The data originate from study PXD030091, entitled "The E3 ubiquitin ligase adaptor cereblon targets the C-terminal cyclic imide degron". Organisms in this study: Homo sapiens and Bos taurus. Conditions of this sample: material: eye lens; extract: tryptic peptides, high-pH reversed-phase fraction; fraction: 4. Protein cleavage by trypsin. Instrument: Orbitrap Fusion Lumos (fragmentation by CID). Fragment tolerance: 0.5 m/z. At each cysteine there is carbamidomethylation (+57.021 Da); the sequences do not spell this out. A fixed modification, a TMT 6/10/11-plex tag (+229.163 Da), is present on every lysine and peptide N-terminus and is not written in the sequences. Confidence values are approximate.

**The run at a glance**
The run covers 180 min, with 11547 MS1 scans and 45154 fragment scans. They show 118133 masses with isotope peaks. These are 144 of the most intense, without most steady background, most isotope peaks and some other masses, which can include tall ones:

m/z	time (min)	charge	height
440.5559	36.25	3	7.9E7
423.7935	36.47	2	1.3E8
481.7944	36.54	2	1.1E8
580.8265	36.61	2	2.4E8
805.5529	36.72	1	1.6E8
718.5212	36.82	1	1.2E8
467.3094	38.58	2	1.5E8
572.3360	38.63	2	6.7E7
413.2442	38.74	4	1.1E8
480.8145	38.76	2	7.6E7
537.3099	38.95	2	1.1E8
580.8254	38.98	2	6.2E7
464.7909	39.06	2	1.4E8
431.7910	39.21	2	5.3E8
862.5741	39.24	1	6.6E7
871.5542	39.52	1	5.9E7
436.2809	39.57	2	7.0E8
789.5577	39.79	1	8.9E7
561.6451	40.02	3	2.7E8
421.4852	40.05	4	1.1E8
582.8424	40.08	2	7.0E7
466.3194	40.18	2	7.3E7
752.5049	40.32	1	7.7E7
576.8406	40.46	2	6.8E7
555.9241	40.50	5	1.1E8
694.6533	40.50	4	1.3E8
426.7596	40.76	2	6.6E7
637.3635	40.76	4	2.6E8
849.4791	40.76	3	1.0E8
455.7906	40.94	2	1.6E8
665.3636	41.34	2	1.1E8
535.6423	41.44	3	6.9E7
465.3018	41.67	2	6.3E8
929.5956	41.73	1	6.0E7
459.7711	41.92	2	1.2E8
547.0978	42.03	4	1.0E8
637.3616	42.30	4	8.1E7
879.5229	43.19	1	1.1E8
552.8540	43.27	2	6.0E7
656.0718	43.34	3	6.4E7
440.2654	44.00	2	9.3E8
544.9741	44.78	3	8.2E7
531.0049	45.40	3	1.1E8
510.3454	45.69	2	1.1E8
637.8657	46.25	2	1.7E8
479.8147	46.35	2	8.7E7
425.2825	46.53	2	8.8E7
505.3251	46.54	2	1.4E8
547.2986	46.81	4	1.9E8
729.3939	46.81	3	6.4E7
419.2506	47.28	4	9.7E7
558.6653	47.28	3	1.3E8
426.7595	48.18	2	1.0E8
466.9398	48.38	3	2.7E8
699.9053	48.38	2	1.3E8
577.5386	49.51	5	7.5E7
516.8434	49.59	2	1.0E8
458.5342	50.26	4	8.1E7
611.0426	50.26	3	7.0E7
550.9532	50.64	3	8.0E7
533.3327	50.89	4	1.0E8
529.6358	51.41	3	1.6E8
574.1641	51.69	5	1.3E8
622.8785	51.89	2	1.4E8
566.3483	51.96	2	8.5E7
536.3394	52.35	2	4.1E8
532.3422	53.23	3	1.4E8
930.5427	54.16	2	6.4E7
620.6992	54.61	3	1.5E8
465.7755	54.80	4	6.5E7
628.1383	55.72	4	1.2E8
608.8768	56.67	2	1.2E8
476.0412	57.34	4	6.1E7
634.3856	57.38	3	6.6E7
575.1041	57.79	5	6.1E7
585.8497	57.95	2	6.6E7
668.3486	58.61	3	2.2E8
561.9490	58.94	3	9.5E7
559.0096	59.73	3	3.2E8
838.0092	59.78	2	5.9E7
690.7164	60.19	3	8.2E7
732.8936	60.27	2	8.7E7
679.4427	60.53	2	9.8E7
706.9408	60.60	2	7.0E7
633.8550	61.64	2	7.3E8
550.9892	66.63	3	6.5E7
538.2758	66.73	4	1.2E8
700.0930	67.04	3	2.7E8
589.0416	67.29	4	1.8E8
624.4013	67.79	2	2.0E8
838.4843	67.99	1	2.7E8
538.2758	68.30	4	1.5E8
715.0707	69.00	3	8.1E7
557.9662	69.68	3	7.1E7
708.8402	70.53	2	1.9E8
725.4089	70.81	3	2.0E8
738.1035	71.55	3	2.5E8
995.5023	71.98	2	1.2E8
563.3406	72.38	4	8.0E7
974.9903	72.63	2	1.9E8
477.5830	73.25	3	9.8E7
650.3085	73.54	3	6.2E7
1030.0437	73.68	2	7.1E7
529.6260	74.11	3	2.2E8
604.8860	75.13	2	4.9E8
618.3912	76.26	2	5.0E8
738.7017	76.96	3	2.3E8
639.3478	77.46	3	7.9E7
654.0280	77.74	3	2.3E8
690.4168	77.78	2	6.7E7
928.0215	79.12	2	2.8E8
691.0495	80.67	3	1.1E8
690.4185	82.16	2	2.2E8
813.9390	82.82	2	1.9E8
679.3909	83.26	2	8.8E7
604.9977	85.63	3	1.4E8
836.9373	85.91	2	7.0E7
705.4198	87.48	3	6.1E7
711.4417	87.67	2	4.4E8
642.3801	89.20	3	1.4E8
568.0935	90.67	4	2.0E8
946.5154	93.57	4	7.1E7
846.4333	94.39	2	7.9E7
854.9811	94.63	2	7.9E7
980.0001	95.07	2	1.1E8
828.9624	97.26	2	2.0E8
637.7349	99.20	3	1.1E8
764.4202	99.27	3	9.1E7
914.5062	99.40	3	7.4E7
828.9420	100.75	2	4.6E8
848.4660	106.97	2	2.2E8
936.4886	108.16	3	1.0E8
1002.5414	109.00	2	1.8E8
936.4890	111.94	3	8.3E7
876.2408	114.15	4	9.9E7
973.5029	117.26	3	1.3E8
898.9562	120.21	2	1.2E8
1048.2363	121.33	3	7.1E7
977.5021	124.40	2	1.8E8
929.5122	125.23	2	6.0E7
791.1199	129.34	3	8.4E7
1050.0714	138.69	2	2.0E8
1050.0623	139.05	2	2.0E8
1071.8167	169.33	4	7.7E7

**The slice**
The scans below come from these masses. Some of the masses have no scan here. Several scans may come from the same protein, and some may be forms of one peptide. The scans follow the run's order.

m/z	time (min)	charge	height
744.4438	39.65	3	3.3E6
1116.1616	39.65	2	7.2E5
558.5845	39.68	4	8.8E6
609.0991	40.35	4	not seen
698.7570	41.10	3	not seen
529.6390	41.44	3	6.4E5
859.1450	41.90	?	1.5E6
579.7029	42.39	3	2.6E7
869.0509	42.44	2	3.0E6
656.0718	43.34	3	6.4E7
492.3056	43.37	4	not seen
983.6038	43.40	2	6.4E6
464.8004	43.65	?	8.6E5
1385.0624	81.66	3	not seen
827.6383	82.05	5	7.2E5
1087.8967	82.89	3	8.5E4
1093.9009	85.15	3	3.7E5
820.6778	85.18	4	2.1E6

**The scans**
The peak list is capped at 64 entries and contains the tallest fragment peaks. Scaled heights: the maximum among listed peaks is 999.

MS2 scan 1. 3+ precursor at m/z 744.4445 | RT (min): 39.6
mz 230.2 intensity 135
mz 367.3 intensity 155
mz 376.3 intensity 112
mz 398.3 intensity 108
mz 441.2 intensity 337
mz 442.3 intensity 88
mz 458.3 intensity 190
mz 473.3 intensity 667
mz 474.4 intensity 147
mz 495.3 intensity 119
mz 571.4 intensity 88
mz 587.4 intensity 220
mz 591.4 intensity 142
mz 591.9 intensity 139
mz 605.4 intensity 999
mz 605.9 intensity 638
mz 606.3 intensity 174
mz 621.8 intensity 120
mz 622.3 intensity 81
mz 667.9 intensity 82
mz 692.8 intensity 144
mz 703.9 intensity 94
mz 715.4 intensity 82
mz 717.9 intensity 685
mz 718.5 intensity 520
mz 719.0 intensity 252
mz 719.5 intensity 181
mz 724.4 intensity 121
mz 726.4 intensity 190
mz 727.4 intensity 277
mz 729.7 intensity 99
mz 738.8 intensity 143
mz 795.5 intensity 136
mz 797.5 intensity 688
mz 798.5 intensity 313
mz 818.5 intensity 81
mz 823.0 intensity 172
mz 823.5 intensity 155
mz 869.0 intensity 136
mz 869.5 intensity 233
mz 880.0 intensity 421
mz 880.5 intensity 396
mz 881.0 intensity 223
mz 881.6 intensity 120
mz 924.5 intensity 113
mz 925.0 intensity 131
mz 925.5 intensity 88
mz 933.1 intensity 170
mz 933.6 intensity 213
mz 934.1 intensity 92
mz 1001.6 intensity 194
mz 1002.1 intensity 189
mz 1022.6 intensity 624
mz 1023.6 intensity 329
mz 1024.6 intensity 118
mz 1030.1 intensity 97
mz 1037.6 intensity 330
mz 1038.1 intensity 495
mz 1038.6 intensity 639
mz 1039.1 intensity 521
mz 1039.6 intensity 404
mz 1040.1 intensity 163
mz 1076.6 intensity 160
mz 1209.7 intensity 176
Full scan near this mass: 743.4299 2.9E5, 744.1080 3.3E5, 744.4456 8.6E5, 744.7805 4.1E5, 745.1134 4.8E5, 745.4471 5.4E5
Putative peptide: HQTQAGKPQPLNPK (confidence 0.99)
Source protein: Beta-crystallin B2 (CRYBB2, P02522)
Labelled peaks: b1 (367.3), y1 (376.3), y2 (473.3), y2 13C (474.4), b2 (495.3), y3 (587.4), b7++ (605.4), b9++ (717.9), b4 (724.4), prec-H2O+++ (738.8), b5 (795.5), y5 (797.5), y5 13C (798.5), y11++ (818.5), b11++ (823.0), y12++ (869.5), b12++ (880.0), y13++ (933.6), y7 (1022.6), y7 13C (1023.6), b7 (1209.7)

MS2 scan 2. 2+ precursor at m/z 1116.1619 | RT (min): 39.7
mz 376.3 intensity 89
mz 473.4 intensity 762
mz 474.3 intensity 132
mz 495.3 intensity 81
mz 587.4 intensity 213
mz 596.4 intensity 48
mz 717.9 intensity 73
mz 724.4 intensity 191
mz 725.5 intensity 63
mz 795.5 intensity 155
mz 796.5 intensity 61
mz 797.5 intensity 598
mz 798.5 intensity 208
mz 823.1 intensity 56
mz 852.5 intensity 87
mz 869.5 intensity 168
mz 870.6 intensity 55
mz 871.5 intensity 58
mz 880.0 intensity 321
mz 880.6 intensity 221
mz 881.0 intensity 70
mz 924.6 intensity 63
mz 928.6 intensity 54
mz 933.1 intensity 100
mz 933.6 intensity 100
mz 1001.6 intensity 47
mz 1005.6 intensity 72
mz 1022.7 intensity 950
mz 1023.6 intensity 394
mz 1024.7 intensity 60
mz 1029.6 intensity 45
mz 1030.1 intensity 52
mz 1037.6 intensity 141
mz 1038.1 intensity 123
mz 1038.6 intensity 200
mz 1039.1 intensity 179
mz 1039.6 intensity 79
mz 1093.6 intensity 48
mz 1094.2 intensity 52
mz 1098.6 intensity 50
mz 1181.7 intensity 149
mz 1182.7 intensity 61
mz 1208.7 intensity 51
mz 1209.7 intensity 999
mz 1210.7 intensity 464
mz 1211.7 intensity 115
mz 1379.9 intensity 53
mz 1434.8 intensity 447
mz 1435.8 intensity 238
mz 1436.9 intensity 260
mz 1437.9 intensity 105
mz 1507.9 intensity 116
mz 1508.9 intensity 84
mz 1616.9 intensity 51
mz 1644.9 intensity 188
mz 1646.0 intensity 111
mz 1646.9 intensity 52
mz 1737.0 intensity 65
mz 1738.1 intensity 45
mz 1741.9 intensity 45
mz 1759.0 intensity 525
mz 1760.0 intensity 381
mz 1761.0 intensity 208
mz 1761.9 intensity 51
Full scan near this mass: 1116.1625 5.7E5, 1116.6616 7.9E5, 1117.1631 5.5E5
Same neutral mass as scan 1, at another charge and at about the same time. Shared peaks include that scan's b12++, y1, y2, y3, y5, y7, y12++ and y13++.
Putative peptide: HQTQAGKPQPLNPK (confidence 0.99)
Source protein: Beta-crystallin B2 (CRYBB2, P02522)
Labelled peaks: y1 (376.3), y2 (473.4), y2 13C (474.3), b2 (495.3), y3 (587.4), b3 (596.4), b9++ (717.9), b4 (724.4), b4 13C (725.5), b5 (795.5), b5 13C (796.5), y5 (797.5), y5 13C (798.5), b11++ (823.1), b6 (852.5), y12++ (869.5), b12++ (880.0), b13++ (928.6), y13++ (933.1), y7-NH3 (1005.6), y7 (1022.7), y7 13C (1023.6), a7 (1181.7), b7 (1209.7), b7 13C (1210.7), y8 (1379.9), b9 (1434.8), b9 13C (1435.8), y9 (1436.9), y9 13C (1437.9), y10 (1507.9), y10 13C (1508.9), a11 (1616.9), b11 (1644.9), b11 13C (1646.0), y12 (1737.0), y12 13C (1738.1), b12-NH3 (1741.9), b12 (1759.0), b12 13C (1760.0)

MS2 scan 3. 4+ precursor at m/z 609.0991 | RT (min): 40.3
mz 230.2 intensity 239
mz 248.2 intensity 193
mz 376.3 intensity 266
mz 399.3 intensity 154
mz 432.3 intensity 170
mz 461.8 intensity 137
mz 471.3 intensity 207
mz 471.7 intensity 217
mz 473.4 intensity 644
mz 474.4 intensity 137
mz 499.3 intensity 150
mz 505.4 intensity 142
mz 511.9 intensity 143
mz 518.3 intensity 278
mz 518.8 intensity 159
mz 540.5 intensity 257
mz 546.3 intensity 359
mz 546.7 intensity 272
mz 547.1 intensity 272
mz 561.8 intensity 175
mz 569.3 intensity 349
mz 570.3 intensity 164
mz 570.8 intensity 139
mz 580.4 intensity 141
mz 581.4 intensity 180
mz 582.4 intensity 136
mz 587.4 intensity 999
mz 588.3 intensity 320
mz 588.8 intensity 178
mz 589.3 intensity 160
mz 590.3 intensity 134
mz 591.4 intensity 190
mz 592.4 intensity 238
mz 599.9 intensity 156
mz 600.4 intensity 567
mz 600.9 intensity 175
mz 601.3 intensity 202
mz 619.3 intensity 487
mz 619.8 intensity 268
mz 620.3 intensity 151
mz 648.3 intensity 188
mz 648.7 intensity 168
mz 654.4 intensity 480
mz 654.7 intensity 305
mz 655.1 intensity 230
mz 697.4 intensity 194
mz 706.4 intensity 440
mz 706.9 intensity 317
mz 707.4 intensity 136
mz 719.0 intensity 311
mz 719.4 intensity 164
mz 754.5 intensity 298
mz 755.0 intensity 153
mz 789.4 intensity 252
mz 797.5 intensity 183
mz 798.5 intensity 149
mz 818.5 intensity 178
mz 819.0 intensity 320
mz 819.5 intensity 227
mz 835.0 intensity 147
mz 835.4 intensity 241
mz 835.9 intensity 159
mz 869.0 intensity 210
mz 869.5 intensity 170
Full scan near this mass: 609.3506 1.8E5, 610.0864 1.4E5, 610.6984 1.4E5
Compared with scan 1, this peptide measures about 202.06 Da heavier. Shared peaks include scan 1's y1, y2, y3, y5 and y11++. Moved by the same mass, divided by the ion's charge: that scan's b1 to 569.3 (b3 here), b2 to 697.4 (b4 here), b7++ to 706.4 (b9++ here).
Putative peptide: SDHQTQAGKPQPLNPK (confidence 0.99)
Source protein: Beta-crystallin B2 (CRYBB2, P02522)
Labelled peaks: y1 (376.3), b2 (432.3), y2 (473.4), y2 13C (474.4), b7++ (499.3), y11+++ or b11+++ (546.3), b3 (569.3), b3 13C (570.3), y3 (587.4), y3 13C (588.3), b14+++ (654.7), b4 (697.4), b9++ (706.4), y9++ (719.0), y10++ (754.5), y5 (797.5), y11++ (818.5), y12++ (869.0)

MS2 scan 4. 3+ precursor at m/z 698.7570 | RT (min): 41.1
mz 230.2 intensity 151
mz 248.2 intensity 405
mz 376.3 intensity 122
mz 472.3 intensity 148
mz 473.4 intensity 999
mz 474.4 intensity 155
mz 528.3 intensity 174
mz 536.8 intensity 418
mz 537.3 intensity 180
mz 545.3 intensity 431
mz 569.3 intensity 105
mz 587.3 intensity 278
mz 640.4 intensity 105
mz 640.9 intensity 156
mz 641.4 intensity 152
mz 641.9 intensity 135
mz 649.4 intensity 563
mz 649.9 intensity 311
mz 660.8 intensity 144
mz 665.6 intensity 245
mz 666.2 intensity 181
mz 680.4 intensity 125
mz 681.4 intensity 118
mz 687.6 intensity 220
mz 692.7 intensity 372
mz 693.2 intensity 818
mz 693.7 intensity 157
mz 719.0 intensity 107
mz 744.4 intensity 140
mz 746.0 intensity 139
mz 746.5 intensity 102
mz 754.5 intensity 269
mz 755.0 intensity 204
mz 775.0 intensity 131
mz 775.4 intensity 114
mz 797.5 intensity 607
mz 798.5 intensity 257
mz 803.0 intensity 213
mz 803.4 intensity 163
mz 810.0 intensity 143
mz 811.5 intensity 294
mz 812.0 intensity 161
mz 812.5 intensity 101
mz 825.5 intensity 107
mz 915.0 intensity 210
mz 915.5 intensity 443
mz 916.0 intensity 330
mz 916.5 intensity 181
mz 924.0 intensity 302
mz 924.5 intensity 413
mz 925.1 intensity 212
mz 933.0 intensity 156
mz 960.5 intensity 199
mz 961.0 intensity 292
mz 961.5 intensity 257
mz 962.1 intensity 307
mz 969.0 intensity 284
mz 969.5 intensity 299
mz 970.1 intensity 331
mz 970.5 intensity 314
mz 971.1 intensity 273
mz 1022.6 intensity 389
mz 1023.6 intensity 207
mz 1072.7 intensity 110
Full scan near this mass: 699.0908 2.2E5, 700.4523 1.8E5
Against scan 2, this peptide measures about 137.06 Da lighter. The peaks in common include scan 2's y1, y2, y5 and y7. Moved by the same mass, divided by the ion's charge: scan 2's b7 to 1072.7 (b6 here), b9++ to 649.4 (b8++ here), b12++ to 811.5 (b11++ here).
Putative peptide: QTQAGKPQPLNPK (confidence 0.99)
Source protein: Beta-crystallin B2 (CRYBB2, P02522)
Labelled peaks: y1 (376.3), y2 (473.4), y2 13C (474.4), b6++ (536.8), b3-H2O or y3-H2O (569.3), y3 or b3 (587.3), b4-H2O or b8-H2O++ (640.4), b4-NH3 (641.4), b8++ (649.4), prec-H2O+++ (692.7), y9++ (719.0), b10++ or y10++ (754.5), y5 (797.5), y5 13C (798.5), b11++ (811.5), y7 (1022.6), y7 13C (1023.6), b6 (1072.7)

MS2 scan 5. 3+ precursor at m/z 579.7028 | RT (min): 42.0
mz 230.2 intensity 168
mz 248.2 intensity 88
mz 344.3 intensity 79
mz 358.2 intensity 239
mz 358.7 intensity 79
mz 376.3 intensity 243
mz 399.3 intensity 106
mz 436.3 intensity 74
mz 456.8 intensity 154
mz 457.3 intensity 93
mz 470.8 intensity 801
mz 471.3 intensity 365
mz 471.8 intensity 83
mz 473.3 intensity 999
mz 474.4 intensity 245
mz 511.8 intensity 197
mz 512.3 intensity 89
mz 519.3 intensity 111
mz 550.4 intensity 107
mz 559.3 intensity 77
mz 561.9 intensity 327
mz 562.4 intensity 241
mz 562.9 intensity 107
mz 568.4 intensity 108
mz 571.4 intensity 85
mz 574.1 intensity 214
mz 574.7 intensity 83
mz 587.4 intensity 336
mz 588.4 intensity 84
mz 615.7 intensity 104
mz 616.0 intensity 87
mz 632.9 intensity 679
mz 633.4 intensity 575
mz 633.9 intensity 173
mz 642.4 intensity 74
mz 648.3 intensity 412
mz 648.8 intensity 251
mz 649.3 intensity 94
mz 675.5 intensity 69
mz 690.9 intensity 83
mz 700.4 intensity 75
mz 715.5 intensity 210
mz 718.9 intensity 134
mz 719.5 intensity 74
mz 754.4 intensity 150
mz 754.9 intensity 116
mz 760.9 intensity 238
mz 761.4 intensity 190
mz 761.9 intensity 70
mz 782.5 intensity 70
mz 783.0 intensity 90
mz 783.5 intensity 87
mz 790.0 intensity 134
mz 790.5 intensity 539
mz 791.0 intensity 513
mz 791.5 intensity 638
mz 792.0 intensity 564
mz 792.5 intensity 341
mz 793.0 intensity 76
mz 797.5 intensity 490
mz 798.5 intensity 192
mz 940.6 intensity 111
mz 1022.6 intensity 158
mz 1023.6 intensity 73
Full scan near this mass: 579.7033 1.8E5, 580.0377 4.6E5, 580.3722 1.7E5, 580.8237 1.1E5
Relative to scan 4, the neutral mass is about 357.16 Da lighter. The peaks in common include scan 4's y1, y2, y5, y7 and y9++. Moved by the same mass, divided by the ion's charge: scan 4's b6 to 715.5 (b3 here), b6++ to 358.7 (b3++ here), b8++ to 470.8 (b5++ here), b11++ to 632.9 (b8++ here).
Putative peptide: AGKPQPLNPK (confidence 0.99)
Source protein: Beta-crystallin B2 (CRYBB2, P02522)
Labelled peaks: b3++ (358.7), y1 (376.3), y5++ (399.3), b5++ (470.8), y2 (473.3), y2 13C (474.4), y7++ (511.8), b6++ (519.3), y3 (587.4), y3 13C (588.4), b8++ (632.9), y8++ (690.9), y4 (700.4), b3 (715.5), y9++ (718.9), y5 (797.5), y5 13C (798.5), b5 (940.6), y7 (1022.6), y7 13C (1023.6)

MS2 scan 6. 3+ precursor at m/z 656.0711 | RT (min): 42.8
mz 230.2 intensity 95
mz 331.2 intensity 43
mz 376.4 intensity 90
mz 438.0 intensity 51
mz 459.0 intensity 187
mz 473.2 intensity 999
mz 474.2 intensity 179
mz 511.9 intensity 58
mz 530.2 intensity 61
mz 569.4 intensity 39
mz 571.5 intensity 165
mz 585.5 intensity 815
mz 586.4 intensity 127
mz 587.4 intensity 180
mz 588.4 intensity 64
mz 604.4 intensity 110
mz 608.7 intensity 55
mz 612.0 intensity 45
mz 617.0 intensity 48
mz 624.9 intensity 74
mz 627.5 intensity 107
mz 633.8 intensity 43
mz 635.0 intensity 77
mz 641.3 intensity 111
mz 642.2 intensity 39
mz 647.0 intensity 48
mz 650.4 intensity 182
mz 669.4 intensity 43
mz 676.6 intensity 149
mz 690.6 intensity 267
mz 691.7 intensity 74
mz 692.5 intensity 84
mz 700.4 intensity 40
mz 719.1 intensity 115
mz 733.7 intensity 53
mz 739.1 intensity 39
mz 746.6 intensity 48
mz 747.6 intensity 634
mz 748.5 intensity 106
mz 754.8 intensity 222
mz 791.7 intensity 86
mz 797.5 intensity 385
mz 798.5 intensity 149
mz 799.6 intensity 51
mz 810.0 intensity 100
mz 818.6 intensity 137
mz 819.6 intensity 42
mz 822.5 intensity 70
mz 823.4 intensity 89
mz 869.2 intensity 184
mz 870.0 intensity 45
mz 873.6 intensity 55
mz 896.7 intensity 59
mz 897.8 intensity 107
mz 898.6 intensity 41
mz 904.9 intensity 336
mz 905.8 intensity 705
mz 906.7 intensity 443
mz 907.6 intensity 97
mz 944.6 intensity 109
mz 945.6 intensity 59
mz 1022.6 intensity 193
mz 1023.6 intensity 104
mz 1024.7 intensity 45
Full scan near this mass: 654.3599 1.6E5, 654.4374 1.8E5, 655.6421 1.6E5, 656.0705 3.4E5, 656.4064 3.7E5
Relative to scan 4, the neutral mass is about 128.06 Da lighter. Shared peaks include scan 4's y1, y5, y7 and y9++. Moved by the same mass, divided by the ion's charge: scan 4's b6 to 944.6 (b5 here), b8++ to 585.5 (b7++ here), b11++ to 747.6 (b10++ here).
Putative peptide: TQAGKPQPLNPK (confidence 0.99)
Source protein: Beta-crystallin B2 (CRYBB2, P02522)
Labelled peaks: b2++ (230.2), b1 (331.2), y1 (376.4), y2 or b5++ (473.2), y7++ (511.9), b3 (530.2), b7++ (585.5), y3 (587.4), y3 13C (588.4), b8-H2O++ (624.9), b8++ (633.8), prec-H2O+++ (650.4), y8++ or b9++ (690.6), y4 (700.4), y9++ (719.1), b10++ (747.6), y10++ (754.8), y5 (797.5), y5 13C (798.5), y11++ (818.6), b5 (944.6), b5 13C (945.6), y7 (1022.6), y7 13C (1023.6)

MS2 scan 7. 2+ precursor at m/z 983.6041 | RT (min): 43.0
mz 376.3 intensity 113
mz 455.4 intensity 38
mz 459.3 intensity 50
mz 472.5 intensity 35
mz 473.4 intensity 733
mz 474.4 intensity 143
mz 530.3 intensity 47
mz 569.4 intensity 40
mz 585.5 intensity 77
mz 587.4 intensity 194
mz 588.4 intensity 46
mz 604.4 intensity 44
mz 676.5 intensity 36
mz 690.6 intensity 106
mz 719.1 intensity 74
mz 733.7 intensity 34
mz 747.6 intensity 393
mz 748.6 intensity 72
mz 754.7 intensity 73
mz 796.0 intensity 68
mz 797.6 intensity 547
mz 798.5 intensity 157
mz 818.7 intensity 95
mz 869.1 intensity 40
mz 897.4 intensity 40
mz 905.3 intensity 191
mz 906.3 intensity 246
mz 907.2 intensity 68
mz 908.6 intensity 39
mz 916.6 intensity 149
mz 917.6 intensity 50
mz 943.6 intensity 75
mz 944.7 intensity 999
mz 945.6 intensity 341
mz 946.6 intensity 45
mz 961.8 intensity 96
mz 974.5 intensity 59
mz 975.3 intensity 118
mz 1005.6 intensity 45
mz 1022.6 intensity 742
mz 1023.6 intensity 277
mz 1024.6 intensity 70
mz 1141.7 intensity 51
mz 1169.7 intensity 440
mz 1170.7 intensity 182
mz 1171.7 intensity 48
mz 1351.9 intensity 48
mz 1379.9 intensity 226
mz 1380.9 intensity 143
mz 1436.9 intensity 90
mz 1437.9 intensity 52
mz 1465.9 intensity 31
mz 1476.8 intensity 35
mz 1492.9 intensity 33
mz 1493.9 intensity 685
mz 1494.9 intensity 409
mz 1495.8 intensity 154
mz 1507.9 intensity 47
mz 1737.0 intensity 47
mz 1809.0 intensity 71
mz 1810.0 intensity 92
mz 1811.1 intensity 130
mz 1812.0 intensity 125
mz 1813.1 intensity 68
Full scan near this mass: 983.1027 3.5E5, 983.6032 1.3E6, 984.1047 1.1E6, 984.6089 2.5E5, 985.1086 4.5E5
The same neutral mass as scan 6, in a different charge state and at about the same time. Recurring here: that scan's b7++, b10++, y1, y5, y7, y9++, y10++ and y11++.
Putative peptide: TQAGKPQPLNPK (confidence 0.99)
Source protein: Beta-crystallin B2 (CRYBB2, P02522)
Labelled peaks: y1 (376.3), y2-H2O (455.4), b2 (459.3), y2 (473.4), y2 13C (474.4), b3 (530.3), b7++ (585.5), y3 or b4 (587.4), y8++ or b9++ (690.6), y9++ (719.1), b10++ (747.6), y10++ (754.7), b11++ (796.0), y5 (797.6), y5 13C (798.5), y11++ (818.7), y6-NH3 (908.6), a5 (916.6), b5 (944.7), b5 13C (945.6), prec-H2O++ (974.5), y7-NH3 (1005.6), y7 (1022.6), a7 (1141.7), b7 (1169.7), b7 13C (1170.7), a9 (1351.9), y8 or b9 (1379.9), y9 (1436.9), y9 13C (1437.9), a10 (1465.9), b10 (1493.9), b10 13C (1494.9), y10 (1507.9)

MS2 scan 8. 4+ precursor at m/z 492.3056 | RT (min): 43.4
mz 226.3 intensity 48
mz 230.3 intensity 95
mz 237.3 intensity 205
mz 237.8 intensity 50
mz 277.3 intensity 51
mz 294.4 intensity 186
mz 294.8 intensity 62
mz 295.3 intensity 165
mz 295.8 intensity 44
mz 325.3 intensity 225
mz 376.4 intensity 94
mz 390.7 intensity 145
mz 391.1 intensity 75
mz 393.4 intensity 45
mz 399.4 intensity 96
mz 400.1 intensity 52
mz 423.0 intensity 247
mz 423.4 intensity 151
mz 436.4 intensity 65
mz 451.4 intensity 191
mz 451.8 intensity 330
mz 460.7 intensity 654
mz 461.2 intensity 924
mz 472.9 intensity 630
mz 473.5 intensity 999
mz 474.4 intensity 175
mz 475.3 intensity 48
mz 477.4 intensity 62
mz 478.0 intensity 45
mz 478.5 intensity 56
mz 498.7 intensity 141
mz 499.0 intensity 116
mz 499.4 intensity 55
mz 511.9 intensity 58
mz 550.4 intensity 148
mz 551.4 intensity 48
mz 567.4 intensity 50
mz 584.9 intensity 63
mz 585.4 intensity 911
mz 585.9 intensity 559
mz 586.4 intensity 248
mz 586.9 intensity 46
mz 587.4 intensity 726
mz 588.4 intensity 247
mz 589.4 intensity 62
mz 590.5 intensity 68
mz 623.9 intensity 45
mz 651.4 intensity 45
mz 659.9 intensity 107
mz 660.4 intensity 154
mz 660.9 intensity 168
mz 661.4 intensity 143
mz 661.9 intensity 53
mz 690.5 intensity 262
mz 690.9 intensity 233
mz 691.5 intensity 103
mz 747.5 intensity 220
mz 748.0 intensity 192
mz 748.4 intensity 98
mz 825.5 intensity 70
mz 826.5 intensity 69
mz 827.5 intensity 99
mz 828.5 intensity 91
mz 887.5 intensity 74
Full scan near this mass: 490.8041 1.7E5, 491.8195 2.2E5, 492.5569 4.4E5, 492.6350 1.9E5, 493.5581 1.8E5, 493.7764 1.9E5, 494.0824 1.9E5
Same neutral mass as scan 7, at another charge and at about the same time. Shared peaks include scan 7's b7++, b10++, y1 and y2.
Putative peptide: TQAGKPQPLNPK (confidence 0.99)
Source protein: Beta-crystallin B2 (CRYBB2, P02522)
Labelled peaks: y2++ (237.3), y3++ or b4++ (294.4), y1 (376.4), y5++ (399.4), y8+++ (460.7), b5++ (472.9), y2 (473.5), y2 13C (474.4), y7++ (511.9), b7++ (585.4), y3 or b4 (587.4), b9++ or y8++ (690.5), b10++ (747.5)

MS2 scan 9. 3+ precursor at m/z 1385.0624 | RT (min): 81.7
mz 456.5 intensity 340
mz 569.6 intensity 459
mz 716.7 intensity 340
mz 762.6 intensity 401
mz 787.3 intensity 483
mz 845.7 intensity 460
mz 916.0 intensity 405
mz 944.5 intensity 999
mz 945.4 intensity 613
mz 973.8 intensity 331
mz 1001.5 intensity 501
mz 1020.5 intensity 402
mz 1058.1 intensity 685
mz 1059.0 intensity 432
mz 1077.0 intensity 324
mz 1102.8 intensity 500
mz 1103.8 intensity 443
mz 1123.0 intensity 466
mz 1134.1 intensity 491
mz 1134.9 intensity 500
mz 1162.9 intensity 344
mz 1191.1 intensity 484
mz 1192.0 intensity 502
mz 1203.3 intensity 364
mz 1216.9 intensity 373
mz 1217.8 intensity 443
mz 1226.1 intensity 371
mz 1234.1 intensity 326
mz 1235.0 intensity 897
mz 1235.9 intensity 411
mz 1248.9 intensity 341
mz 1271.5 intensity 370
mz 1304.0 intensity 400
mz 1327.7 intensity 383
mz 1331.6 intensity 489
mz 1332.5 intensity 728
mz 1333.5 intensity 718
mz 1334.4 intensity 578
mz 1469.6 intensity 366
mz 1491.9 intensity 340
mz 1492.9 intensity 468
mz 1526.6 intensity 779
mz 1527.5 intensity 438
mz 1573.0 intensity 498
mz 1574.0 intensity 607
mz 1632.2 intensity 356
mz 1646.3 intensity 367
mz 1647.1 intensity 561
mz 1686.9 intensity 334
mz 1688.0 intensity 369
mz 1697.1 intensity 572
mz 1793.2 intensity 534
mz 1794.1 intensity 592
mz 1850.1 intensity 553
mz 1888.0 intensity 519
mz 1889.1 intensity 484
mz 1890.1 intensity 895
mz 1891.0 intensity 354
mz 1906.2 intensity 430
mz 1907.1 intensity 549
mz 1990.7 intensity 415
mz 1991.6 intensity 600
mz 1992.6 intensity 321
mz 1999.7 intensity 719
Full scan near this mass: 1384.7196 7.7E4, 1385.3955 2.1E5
Putative peptide: IIIFEQENFQGHSHELN(deam)GPCPNLKETGVEK (confidence 0.55) or IIIFEQEN(deam)FQGHSHELNGPCPNLKETGVEK (confidence 0.15) or IIIFEQENFQ(deam)GHSHELNGPCPNLKETGVEK (confidence 0.10)
Positional isomers that this scan does not fully resolve.
Source protein: Beta-crystallin B2 (CRYBB2, P02522)
Labelled peaks for the leading candidate: b2 (456.5), b3 (569.6), y5 (762.6), b5 (845.7), b6 (973.8), b15++ (1020.5), y15++ (1058.1), b16++ (1077.0), b7 (1102.8), b7 13C (1103.8), y16++ (1123.0), b17++ (1134.1), b18++ (1162.9), y17++ (1191.1), y18++ (1235.0), y7 (1248.9), y20++ (1331.6), y22++ (1469.6), b10 (1491.9), y23++ (1526.6), y10 (1573.0), y10 13C (1574.0), b24++ (1632.2), y27++ (1793.2), y29++ (1906.2)

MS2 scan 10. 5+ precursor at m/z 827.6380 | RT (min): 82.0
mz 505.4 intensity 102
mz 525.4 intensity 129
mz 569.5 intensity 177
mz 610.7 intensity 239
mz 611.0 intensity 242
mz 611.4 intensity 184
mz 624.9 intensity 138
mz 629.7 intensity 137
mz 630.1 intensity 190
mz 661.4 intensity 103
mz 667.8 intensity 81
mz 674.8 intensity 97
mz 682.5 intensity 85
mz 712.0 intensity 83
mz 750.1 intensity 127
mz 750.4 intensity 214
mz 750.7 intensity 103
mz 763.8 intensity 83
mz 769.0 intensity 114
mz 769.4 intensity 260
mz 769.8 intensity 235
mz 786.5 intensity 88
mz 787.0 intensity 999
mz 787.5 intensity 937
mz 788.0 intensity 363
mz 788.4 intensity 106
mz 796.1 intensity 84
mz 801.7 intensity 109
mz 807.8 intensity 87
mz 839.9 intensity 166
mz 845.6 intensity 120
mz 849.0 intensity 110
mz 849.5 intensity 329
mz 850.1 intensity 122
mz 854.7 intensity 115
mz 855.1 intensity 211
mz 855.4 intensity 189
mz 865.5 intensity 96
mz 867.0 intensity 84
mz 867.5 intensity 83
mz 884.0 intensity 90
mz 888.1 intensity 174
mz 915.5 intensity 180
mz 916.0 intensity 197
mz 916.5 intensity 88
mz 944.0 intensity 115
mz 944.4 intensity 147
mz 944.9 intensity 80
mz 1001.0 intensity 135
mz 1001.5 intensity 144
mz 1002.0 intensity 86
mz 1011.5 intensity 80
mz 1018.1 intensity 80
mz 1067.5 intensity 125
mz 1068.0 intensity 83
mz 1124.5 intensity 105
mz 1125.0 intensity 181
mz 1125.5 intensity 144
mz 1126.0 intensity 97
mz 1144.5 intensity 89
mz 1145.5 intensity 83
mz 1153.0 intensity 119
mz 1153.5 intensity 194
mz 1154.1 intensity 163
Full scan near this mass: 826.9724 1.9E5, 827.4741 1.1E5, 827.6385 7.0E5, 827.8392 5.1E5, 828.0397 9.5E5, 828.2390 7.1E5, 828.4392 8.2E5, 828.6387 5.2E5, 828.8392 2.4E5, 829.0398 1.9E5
Putative peptide: IIIFEQENFQGHSHE(-h2o)LNGPCPNLKETGVEK (confidence 0.20) or IIIFEQENFQGHS(-h2o)HELNGPCPNLKETGVEK (confidence 0.10) or IIIFEQE(-h2o)NFQGHSHELNGPCPNLKETGVEK (confidence 0.10)
Positional isomers that this scan does not fully resolve.
Source protein: Beta-crystallin B2 (CRYBB2, P02522), if the peptide is right
Labelled peaks for the leading candidate: y2 (505.4), b3 (569.5), y4 (661.4), y10++ (787.0), b5 (845.6), b16++ (1067.5)

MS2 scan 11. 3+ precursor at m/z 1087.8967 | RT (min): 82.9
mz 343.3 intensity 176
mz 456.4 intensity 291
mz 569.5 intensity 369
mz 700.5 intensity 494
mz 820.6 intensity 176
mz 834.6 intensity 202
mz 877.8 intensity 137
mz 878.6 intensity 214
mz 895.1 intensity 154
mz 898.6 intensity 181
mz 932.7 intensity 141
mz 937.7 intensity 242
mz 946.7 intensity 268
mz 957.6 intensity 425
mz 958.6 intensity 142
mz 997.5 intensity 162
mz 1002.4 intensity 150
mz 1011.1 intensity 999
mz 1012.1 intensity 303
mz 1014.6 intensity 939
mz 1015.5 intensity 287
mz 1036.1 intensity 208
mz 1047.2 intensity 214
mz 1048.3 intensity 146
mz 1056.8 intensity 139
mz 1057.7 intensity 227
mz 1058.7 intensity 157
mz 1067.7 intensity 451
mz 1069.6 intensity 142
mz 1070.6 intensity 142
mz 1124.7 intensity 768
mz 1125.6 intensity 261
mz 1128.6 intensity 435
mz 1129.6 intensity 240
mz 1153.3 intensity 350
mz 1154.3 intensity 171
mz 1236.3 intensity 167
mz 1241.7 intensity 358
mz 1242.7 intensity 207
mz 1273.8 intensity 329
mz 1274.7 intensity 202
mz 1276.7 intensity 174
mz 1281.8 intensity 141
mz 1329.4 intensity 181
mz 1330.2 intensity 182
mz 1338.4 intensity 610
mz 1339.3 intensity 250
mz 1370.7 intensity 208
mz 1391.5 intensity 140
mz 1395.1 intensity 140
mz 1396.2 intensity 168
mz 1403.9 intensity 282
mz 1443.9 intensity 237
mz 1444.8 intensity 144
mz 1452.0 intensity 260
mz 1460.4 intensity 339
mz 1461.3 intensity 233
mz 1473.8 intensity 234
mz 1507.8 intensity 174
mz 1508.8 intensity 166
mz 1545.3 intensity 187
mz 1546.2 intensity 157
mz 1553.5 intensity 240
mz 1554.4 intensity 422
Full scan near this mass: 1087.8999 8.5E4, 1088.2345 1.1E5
Putative peptide: IIIFE(-h2o)QENFQGHSHELNGPCPNLK (confidence 0.60) or IIIFEQE(-h2o)NFQGHSHELNGPCPNLK (confidence 0.25)
Positional isomers that this scan does not fully resolve.
Source protein: Beta-crystallin B2 (CRYBB2, P02522)
Labelled peaks for the leading candidate: b1 (343.3), b2 (456.4), b3 (569.5), y4 (700.5), b12++ (834.6), y14++ (895.1), y21+++ (898.6), b14-H2O++ or b6-H2O (937.7), b14++ (946.7), y6 (957.6), y6 13C (958.6), y7-NH3 (997.5), b15++ (1011.1), y7 (1014.6), y7 13C (1015.5), b16++ (1067.7), b17++ (1124.7), y8 (1128.6), y8 13C (1129.6), b18++ (1153.3), y9 (1241.7), y9 13C (1242.7), y20++ (1273.8), b20++ (1281.8), b21++ (1330.2), y10 (1370.7), y22++ (1403.9), b23++ (1443.9), y23++ (1460.4), b10 (1473.8), y11 (1507.8), y11 13C (1508.8)

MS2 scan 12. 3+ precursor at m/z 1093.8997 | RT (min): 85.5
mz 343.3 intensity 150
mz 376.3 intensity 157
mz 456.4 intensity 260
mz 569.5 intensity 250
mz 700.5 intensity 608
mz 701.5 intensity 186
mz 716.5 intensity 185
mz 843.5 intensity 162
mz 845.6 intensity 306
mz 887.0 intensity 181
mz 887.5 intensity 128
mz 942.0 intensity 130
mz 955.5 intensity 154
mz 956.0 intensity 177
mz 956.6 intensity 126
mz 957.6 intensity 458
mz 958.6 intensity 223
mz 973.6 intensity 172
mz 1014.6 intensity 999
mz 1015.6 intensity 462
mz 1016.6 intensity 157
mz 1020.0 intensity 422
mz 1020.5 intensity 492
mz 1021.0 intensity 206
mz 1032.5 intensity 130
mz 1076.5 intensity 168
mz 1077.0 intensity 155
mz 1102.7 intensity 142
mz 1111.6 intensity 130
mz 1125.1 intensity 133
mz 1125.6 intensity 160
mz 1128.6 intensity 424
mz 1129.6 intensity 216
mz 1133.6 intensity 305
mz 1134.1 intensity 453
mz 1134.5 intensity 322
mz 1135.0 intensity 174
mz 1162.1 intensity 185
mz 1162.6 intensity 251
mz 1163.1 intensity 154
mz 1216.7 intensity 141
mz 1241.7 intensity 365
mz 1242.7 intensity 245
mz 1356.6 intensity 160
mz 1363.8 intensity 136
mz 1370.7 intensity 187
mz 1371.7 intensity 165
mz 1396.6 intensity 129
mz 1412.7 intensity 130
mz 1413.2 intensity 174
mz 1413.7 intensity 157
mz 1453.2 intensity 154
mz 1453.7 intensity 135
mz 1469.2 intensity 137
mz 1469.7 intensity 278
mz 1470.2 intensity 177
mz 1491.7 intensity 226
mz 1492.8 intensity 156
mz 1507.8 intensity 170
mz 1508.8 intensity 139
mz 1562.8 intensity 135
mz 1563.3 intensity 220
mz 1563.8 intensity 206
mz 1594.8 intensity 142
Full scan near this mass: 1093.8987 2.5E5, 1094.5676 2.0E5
Putative peptide: IIIFEQENFQGHSHELNGPCPNLK (confidence 0.99)
Source protein: Beta-crystallin B2 (CRYBB2, P02522)
Labelled peaks: b1 (343.3), y1 (376.3), b2 (456.4), b3 (569.5), y4 (700.5), y4 13C (701.5), b4 (716.5), b12++ or y5-NH3 (843.5), b5 (845.6), b13++ (887.0), b14++ or b6-H2O (955.5), y6 (957.6), y6 13C (958.6), b6 (973.6), y7 (1014.6), y7 13C (1015.6), b15++ (1020.0), y16++ (1032.5), b16++ (1076.5), b7 (1102.7), y8-NH3 (1111.6), y8 (1128.6), y8 13C (1129.6), b17++ (1134.1), b18++ (1162.1), b8 (1216.7), y9 (1241.7), y9 13C (1242.7), y21++ (1356.6), b9 (1363.8), y10 (1370.7), y10 13C (1371.7), b22++ (1396.6), y22++ (1413.2), y23++ (1469.7), b10 (1491.7), b10 13C (1492.8), y11 (1507.8), y11 13C (1508.8), y12 (1594.8)

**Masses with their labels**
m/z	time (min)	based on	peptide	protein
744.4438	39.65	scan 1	HQTQAGKPQPLNPK	CRYBB2
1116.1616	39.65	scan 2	HQTQAGKPQPLNPK	CRYBB2
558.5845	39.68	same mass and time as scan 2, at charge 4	HQTQAGKPQPLNPK	CRYBB2
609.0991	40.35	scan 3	SDHQTQAGKPQPLNPK	CRYBB2
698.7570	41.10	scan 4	QTQAGKPQPLNPK	CRYBB2
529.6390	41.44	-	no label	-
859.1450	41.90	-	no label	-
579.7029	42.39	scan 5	AGKPQPLNPK	CRYBB2
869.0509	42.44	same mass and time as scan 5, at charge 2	AGKPQPLNPK	CRYBB2
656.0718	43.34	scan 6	TQAGKPQPLNPK	CRYBB2
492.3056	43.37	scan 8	TQAGKPQPLNPK	CRYBB2
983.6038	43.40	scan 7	TQAGKPQPLNPK	CRYBB2
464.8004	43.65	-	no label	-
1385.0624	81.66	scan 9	IIIFEQENFQGHSHELN(deam)GPCPNLKETGVEK (site uncertain)	CRYBB2
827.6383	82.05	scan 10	IIIFEQENFQGHSHE(-h2o)LNGPCPNLKETGVEK (only a guess)	CRYBB2, if the peptide is right
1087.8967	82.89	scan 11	IIIFE(-h2o)QENFQGHSHELNGPCPNLK (site uncertain)	CRYBB2
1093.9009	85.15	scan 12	IIIFEQENFQGHSHELNGPCPNLK	CRYBB2
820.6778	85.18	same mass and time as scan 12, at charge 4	IIIFEQENFQGHSHELNGPCPNLK	CRYBB2

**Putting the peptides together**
- Scans 1, 2, 3, 4, 5, 6, 7, 8, 9, 11 and 12: 7 peptides of Beta-crystallin B2 (CRYBB2, P02522). These scans cover residues 3-48 of its 205 residues. Scan 10 may belong here too.